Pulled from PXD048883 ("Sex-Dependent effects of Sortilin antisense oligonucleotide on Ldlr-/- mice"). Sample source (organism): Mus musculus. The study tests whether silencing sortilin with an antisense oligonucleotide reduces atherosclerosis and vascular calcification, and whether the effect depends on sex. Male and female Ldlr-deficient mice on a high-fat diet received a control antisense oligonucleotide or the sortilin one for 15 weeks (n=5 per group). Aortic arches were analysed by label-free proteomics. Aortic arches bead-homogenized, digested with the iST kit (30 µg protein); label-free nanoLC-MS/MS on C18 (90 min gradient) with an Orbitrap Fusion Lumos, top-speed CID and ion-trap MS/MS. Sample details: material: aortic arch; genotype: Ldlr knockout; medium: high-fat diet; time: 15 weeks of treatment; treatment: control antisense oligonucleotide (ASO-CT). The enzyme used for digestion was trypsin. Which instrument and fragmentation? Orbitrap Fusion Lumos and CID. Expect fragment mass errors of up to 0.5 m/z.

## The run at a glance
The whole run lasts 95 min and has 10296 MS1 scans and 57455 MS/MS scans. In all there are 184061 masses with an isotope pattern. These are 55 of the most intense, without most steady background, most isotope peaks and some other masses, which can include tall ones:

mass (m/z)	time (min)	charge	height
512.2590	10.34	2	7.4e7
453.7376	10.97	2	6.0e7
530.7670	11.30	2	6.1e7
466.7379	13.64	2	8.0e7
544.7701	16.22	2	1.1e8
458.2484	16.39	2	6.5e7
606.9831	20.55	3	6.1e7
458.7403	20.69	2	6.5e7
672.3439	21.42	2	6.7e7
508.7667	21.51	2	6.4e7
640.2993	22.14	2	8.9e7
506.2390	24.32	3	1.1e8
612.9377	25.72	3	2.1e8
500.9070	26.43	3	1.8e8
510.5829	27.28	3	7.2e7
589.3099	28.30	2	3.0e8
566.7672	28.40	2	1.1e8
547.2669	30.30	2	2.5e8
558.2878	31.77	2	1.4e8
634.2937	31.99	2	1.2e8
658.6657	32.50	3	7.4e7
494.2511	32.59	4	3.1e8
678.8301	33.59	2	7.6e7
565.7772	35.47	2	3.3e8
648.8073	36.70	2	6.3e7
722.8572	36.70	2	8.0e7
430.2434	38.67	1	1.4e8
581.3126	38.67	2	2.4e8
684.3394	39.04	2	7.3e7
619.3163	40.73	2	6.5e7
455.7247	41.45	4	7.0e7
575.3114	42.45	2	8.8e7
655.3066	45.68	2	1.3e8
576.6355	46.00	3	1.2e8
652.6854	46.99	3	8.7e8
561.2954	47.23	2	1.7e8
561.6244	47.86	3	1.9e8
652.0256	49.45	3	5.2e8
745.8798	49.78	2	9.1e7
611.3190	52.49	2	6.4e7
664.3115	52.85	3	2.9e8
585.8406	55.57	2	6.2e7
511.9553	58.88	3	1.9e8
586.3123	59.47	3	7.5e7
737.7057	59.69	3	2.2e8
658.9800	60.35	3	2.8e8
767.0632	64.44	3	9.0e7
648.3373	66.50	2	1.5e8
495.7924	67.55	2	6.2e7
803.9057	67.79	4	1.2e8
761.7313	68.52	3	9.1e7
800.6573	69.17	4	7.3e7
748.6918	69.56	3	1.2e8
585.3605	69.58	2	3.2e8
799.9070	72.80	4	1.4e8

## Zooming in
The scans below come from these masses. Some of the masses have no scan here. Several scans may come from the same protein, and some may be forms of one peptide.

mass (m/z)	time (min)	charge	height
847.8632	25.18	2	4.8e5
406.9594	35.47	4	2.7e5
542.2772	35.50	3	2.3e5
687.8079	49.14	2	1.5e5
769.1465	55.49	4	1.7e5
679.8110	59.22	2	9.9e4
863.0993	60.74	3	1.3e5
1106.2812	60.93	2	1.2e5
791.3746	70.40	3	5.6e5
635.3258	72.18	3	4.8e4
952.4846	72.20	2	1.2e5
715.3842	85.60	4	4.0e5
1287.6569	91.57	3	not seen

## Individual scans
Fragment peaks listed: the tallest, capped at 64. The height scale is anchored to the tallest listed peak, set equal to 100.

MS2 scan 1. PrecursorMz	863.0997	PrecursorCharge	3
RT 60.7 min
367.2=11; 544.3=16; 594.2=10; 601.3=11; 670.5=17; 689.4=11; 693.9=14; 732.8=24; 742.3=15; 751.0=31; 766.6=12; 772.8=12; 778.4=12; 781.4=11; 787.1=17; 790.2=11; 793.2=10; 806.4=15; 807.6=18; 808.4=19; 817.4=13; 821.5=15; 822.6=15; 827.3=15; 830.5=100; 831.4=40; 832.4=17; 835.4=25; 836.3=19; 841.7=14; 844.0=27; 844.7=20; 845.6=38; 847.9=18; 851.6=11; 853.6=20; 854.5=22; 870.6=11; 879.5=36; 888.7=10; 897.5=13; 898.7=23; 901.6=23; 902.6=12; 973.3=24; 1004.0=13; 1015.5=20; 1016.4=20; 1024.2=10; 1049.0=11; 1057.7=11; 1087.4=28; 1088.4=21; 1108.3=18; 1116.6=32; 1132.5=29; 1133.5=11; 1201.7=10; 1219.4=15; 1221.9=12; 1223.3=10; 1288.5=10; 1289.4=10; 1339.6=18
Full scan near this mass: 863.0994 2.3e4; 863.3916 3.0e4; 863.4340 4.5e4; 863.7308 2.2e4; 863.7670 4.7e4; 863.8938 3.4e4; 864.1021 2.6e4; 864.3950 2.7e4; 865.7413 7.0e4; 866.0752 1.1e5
Match: PHEAPSPSAVNPDSWNAPGLTTLTK (prob. 0.90)
Source protein: cGMP-inhibited 3',5'-cyclic phosphodiesterase 3A (Pde3a, Q9Z0X4)
Fragment annotation:
- y7²⁺, 367.2
- y8, 830.5
- y9, 901.6
- y10, 1015.5
- y11, 1201.7
- y12, 1288.5
- y14²⁺, 751.0
- b10, 973.3
- b11, 1087.4
- b11²⁺, 544.3
- b15²⁺, 787.1
- b16²⁺, 844.0
- b17²⁺, 879.5
- b6-H2O or y11²⁺, 601.3
- y8 isotope, 831.4
- y9 isotope, 902.6
- b11 isotope, 1088.4

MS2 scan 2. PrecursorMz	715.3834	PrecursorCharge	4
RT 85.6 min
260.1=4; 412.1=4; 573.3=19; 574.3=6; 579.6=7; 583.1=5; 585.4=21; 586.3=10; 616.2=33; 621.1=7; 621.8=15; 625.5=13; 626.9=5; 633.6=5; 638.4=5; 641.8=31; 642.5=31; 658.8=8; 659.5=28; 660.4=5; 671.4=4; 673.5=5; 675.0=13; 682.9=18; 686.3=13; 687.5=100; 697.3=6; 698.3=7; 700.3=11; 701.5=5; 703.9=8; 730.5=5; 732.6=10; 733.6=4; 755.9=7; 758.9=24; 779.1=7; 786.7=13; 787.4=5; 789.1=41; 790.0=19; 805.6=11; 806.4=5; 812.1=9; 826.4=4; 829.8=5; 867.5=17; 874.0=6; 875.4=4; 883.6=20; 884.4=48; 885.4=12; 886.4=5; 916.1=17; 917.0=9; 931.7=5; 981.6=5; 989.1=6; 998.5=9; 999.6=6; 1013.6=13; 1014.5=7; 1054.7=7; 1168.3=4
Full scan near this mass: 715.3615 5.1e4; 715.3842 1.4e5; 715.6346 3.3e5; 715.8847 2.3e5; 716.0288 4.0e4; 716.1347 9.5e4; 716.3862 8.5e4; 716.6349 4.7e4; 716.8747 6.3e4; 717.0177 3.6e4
Match: IPGSAVLIFDVHVIDFHNPSDPVEIK (prob. 0.99)
Source protein: Peptidyl-prolyl cis-trans isomerase FKBP10 (Fkbp10, Q61576)
Fragment annotation:
- y2, 260.1
- y5, 585.4
- y6, 700.3
- y7, 787.4
- y8, 884.4
- y9, 998.5
- y11²⁺, 641.8
- y13²⁺, 755.9
- y14²⁺, 805.6
- y15²⁺, 874.0
- y16³⁺, 616.2
- y18²⁺, 1054.7
- y21³⁺, 812.1
- y24³⁺, 883.6
- y25³⁺, 916.1
- b7, 638.4
- b10, 1013.6
- b12²⁺, 625.5
- b13²⁺, 675.0
- b15²⁺, 789.1
- b21³⁺, 758.9
- y8-NH3 or b24³⁺, 867.5
- y5 isotope, 586.3
- y6 isotope, 701.5
- y8 isotope, 885.4
- y9 isotope, 999.6
- b10 isotope, 1014.5

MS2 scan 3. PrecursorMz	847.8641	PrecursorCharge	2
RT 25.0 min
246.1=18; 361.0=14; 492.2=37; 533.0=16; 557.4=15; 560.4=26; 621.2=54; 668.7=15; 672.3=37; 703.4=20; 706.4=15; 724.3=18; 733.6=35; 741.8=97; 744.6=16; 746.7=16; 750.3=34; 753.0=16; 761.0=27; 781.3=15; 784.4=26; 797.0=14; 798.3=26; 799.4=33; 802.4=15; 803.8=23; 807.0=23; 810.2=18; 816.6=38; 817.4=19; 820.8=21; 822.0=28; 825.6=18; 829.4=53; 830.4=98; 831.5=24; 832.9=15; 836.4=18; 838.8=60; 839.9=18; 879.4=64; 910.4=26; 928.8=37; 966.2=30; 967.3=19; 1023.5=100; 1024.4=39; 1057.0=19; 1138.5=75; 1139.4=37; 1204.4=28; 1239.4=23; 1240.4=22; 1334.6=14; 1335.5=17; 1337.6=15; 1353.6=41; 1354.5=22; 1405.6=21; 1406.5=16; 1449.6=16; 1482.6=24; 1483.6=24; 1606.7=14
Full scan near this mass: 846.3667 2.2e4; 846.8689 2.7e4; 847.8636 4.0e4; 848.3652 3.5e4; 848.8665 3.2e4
Match: VIENTDGSEEEMDAR (prob. 0.99)
Source protein: Myosin-11 (Myh11, O08638)
Fragment annotation:
- y2, 246.1
- y3, 361.0
- y4, 492.2
- y5, 621.2
- y6, 750.3
- y7, 879.4
- y9, 1023.5
- y10, 1138.5
- y11, 1239.4
- y12, 1353.6
- y13, 1482.6
- y13²⁺, 741.8
- b5, 557.4
- b6, 672.3
- b12, 1334.6
- b13, 1449.6
- y12-H2O, 1335.5
- b8-NH3, 799.4
- y14²⁺ or b8-H2O, 798.3
- precursor-H2O²⁺, 838.8
- y9 isotope, 1024.4
- y10 isotope, 1139.4
- y11 isotope, 1240.4
- y12 isotope, 1354.5
- y13 isotope, 1483.6

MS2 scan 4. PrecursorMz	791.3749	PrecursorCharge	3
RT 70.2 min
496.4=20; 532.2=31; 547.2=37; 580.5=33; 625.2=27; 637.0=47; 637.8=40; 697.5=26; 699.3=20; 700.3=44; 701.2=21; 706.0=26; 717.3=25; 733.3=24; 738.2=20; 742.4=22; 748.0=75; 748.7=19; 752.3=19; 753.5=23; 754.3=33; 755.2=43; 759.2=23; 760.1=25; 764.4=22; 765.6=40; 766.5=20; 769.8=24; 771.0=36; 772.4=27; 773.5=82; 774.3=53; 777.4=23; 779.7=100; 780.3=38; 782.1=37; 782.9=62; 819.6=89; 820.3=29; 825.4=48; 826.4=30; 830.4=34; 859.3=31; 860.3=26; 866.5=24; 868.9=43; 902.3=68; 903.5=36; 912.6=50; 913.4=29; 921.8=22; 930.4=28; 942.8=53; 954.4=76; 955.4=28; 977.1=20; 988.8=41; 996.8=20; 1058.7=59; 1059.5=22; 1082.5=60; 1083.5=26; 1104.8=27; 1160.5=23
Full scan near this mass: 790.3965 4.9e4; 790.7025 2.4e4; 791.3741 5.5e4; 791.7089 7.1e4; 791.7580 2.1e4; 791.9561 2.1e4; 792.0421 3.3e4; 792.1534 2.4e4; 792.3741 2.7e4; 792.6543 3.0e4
Match: unidentified

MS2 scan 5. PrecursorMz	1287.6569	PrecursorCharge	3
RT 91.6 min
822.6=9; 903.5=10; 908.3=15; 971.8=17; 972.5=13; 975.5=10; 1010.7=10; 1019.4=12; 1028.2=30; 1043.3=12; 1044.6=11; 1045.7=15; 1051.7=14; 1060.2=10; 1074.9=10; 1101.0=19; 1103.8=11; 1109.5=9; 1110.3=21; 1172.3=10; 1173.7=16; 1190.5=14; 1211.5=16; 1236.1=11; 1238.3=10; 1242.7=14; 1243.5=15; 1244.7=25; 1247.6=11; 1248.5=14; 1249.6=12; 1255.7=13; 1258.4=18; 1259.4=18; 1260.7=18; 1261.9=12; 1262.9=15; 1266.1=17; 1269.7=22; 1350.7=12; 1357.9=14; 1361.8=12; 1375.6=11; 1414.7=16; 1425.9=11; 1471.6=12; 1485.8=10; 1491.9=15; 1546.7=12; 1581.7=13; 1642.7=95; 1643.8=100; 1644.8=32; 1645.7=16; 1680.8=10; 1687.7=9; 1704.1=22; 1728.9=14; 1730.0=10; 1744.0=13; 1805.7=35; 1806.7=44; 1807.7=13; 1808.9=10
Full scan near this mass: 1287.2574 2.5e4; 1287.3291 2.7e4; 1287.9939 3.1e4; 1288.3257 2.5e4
Match: LAAVVNNLNTGQVLHVVQALYPFSSSNDEELNFEK via the M+1 peak (prob. 0.45); LAAVVNNLNTGQVLHVVQALYPFSSSN(deam)DEELNFEK (prob. 0.05)
Deamidation and a 13C precursor both add about 1 Da.
Source protein: SH2/SH3 adapter protein Nck1 (Nck1, Q99M51), if the peptide is right
Fragment annotation, taking the likeliest candidate:
- y7, 908.3
- y14, 1642.7
- y15, 1805.7
- y15²⁺, 903.5
- y25²⁺, 1425.9
- y30²⁺, 1704.1
- b16²⁺, 822.6
- b19²⁺, 971.8
- b20²⁺, 1028.2
- b21²⁺ or y19²⁺, 1109.5
- y15 isotope, 1806.7

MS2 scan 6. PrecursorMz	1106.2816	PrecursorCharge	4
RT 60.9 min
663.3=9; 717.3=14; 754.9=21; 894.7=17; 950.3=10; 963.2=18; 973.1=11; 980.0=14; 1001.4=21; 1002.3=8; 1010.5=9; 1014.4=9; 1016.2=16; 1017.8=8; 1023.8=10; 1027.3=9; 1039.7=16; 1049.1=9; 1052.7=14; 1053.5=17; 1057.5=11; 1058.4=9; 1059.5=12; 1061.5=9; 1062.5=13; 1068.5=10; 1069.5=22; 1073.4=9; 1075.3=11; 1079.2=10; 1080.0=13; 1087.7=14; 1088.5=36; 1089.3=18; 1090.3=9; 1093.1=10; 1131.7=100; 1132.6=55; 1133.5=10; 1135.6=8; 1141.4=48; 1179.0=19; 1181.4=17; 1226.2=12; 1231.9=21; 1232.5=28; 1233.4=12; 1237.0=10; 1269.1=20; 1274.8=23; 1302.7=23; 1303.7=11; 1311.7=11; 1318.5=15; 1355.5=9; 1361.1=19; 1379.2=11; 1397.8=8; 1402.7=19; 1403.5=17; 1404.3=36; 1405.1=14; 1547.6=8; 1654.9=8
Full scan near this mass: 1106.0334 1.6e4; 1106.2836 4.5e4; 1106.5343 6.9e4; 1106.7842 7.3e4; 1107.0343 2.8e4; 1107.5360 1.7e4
Match: VIEEEQC(cam)LSGTENQSLDQVPLQHPSEQIQAIKEEEEEK via the M+1 peak (prob. 0.85)
Source protein: cGMP-inhibited 3',5'-cyclic phosphodiesterase 3A (Pde3a, Q9Z0X4)
Fragment annotation:
- y5, 663.3
- y10, 1232.5
- y19²⁺, 1131.7
- y19³⁺, 754.9
- y20²⁺, 1181.4
- y22²⁺, 1302.7
- y24²⁺, 1402.7
- y28³⁺, 1093.1
- y30³⁺, 1141.4
- y33³⁺, 1274.8
- b8, 1001.4
- b9, 1088.5
- y36-H2O³⁺, 1397.8
- b8 isotope, 1002.3
- b9 isotope, 1089.3
- y10 isotope, 1233.4

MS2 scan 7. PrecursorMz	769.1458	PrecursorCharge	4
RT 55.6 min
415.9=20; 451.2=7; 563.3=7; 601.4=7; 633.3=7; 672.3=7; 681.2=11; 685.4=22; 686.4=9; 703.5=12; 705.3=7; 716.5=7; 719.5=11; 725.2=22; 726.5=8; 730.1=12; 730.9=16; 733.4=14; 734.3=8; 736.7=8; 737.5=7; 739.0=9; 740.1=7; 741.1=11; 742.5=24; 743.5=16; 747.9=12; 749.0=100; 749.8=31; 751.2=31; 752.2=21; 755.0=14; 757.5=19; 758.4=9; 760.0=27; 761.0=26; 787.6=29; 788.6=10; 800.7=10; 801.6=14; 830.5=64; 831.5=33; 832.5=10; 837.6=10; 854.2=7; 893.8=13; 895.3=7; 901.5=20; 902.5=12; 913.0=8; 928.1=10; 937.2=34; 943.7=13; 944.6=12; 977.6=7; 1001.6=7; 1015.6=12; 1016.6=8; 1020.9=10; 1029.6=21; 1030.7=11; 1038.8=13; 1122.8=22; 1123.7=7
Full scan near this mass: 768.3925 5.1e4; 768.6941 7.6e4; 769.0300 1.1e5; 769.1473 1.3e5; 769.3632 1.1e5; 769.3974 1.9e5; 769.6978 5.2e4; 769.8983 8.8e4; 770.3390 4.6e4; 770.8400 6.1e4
Against scan 1, the neutral mass is about 486.28 Da heavier. Recurring here: scan 1's y8, y9, y10 and y14²⁺. Moved by the same mass, divided by the ion's charge: scan 1's b11²⁺ to 787.6 (b16²⁺ here), b17²⁺ to 1122.8 (b22²⁺ here).
Match: SASIKPHEAPSPSAVNPDSWNAPGLTTLTK (prob. 0.90)
Source protein: cGMP-inhibited 3',5'-cyclic phosphodiesterase 3A (Pde3a, Q9Z0X4)
Fragment annotation:
- y5, 563.3
- y7, 733.4
- y8, 830.5
- y8²⁺, 415.9
- y9, 901.5
- y9²⁺, 451.2
- y10, 1015.6
- y11²⁺, 601.4
- y14²⁺, 751.2
- y27³⁺, 943.7
- b16²⁺, 787.6
- b18²⁺, 893.8
- b19²⁺, 937.2
- b22²⁺, 1122.8
- b22³⁺, 749.0
- y7-NH3, 716.5
- b10-NH3, 1001.6
- y7 isotope, 734.3
- y8 isotope, 831.5
- y9 isotope, 902.5
- y10 isotope, 1016.6

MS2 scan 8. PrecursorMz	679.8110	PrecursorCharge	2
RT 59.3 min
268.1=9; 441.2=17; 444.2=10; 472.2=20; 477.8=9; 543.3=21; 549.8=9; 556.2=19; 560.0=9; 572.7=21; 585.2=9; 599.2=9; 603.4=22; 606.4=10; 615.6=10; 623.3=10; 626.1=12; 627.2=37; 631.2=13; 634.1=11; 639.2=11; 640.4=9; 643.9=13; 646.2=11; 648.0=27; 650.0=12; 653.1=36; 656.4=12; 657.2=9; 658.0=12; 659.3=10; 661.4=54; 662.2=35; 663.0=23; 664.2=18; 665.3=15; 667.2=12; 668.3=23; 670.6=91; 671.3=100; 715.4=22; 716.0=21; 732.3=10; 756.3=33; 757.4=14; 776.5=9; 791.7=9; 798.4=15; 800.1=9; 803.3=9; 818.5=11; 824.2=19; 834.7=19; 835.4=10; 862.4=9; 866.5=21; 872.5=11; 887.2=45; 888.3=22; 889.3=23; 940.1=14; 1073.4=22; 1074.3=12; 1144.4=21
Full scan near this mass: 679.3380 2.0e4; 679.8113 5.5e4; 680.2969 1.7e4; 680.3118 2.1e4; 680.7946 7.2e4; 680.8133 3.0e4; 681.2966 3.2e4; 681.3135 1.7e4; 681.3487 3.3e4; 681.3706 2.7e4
Match: LTAWMEADFM(ox)K (prob. 0.99)
Source protein: Leukocyte elastase inhibitor (Serpinb9, O08797)
Fragment annotation:
- y3, 441.2
- y4, 556.2
- y5, 627.2
- y6, 756.3
- y7, 887.2
- y8, 1073.4
- y9, 1144.4
- y9²⁺, 572.7
- y10²⁺, 623.3
- b4, 472.2
- b5, 603.4
- b6, 732.3
- b7, 803.3
- b3-H2O, 268.1
- b5-H2O, 585.2
- a4 or y7²⁺, 444.2
- precursor-H2O²⁺, 670.6
- y6 isotope, 757.4
- y7 isotope, 888.3
- y8 isotope, 1074.3

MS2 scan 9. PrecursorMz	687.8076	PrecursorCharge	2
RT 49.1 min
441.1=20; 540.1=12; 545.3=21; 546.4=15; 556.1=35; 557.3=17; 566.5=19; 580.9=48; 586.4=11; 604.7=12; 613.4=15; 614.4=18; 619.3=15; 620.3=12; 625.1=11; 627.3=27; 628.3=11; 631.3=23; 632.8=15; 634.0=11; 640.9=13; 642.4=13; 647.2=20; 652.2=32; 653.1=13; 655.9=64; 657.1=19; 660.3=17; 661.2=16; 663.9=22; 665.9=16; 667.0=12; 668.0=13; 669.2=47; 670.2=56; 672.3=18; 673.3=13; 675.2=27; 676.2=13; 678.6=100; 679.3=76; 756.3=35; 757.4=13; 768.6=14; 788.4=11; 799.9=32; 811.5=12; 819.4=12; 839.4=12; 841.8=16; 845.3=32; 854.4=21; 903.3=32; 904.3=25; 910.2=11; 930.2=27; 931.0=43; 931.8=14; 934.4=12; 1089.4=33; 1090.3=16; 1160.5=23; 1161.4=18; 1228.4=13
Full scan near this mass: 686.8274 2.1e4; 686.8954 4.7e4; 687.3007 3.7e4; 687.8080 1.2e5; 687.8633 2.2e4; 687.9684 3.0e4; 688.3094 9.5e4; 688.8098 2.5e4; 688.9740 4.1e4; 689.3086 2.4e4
Against scan 8, this peptide measures about 15.99 Da heavier. Shared peaks include scan 8's y3, y4, y5 and y6. Moved by the same mass: scan 8's b5 to 619.3, b7 to 819.4, y7 to 903.3, y8 to 1089.4, y9 to 1160.5.
Match: LTAWM(ox)EADFM(ox)K (prob. 0.99)
Source protein: Leukocyte elastase inhibitor (Serpinb9, O08797)
Fragment annotation:
- y3, 441.1
- y4, 556.1
- y5, 627.3
- y6, 756.3
- y7, 903.3
- y8, 1089.4
- y8²⁺, 545.3
- y9, 1160.5
- y9²⁺, 580.9
- y10²⁺, 631.3
- b5, 619.3
- b7, 819.4
- b8, 934.4
- b10, 1228.4
- precursor-H2O²⁺, 678.6
- y4 isotope, 557.3
- y5 isotope, 628.3
- y6 isotope, 757.4
- y8 isotope, 1090.3
- y9 isotope, 1161.4

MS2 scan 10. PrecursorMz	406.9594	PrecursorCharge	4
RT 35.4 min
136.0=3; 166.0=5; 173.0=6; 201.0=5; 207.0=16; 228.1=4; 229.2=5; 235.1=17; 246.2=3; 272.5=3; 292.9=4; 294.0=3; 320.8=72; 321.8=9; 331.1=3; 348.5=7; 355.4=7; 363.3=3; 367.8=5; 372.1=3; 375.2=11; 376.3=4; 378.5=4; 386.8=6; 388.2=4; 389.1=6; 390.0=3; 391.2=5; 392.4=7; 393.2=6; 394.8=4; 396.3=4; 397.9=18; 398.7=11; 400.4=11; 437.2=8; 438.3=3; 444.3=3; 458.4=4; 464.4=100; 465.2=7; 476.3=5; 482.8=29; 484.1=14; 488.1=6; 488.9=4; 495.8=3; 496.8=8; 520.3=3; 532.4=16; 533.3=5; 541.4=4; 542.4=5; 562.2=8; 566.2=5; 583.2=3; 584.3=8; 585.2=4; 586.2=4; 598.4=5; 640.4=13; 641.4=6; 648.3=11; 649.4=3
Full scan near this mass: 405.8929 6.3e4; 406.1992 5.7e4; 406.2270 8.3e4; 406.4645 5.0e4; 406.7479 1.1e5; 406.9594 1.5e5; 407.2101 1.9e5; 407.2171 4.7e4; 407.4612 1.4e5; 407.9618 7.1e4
Match: LAC(cam)LKVWGRSC(cam)M(ox)K (prob. 0.90)
Source protein: F-box only protein 9 (Fbxo9, Q8BK06)
Fragment annotation:
- b8²⁺, 464.4
- y3-NH3, 437.2
- y3-NH3 isotope, 438.3

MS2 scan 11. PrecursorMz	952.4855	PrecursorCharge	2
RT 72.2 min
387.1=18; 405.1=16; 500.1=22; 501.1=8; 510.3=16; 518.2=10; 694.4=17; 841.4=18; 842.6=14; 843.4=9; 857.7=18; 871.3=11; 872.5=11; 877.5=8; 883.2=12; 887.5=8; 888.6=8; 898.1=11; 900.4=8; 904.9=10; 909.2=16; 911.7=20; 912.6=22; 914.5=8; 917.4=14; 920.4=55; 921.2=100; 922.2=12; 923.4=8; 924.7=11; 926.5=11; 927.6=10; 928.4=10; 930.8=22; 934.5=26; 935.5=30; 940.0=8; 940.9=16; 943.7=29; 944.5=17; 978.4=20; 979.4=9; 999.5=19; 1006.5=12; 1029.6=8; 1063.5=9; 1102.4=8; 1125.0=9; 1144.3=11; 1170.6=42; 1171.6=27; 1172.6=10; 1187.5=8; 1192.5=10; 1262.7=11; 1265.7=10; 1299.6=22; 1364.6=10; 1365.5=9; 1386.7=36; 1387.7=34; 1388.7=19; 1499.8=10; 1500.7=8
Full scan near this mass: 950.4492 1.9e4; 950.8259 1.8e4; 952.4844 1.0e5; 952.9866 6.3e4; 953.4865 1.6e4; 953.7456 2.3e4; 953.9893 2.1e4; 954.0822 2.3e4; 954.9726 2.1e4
Match: (ac)-M(ox)NTLSEGNGTFAIHLLK (prob. 0.99)
Source protein: Leukocyte elastase inhibitor (Serpinb9, O08797)
Fragment annotation:
- y4, 510.3
- y6, 694.4
- y7, 841.4
- y9, 999.5
- y11, 1170.6
- y12, 1299.6
- y13, 1386.7
- y14, 1499.8
- b3, 405.1
- b4, 518.2
- b10, 1063.5
- b3-H2O, 387.1
- b4-H2O, 500.1
- b11-H2O, 1192.5
- precursor-H2O²⁺, 943.7
- y11 isotope, 1171.6
- y13 isotope, 1387.7
- y14 isotope, 1500.7

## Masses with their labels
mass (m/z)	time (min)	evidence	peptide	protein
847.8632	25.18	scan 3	VIENTDGSEEEMDAR	Myh11
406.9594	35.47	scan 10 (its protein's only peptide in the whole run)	LAC(cam)LKVWGRSC(cam)M(ox)K	Fbxo9 (rests on one peptide)
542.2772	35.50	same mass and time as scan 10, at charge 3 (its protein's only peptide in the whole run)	LAC(cam)LKVWGRSC(cam)M(ox)K	Fbxo9 (rests on one peptide)
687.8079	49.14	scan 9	LTAWM(ox)EADFM(ox)K	Serpinb9
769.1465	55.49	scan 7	SASIKPHEAPSPSAVNPDSWNAPGLTTLTK	Pde3a
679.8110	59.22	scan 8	LTAWMEADFM(ox)K	Serpinb9
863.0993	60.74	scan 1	PHEAPSPSAVNPDSWNAPGLTTLTK	Pde3a
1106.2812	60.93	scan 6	VIEEEQC(cam)LSGTENQSLDQVPLQHPSEQIQAIKEEEEEK via the M+1 peak	Pde3a
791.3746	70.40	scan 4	unlabelled	-
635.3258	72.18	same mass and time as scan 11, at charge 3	(ac)-M(ox)NTLSEGNGTFAIHLLK	Serpinb9
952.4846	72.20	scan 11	(ac)-M(ox)NTLSEGNGTFAIHLLK	Serpinb9
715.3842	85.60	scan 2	IPGSAVLIFDVHVIDFHNPSDPVEIK	Fkbp10
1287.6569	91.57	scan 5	LAAVVNNLNTGQVLHVVQALYPFSSSNDEELNFEK via the M+1 peak (only a guess)	Nck1, if the peptide is right

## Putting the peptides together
- Scans 1, 6 and 7: 3 peptides of cGMP-inhibited 3',5'-cyclic phosphodiesterase 3A (Pde3a, Q9Z0X4). These scans cover residues 460-489 and 1089-1126 of its 1141 residues.
- Scans 8, 9 and 11: 2 peptides of Leukocyte elastase inhibitor (Serpinb9, O08797). These scans cover residues 1-17 and 251-261 of its 374 residues.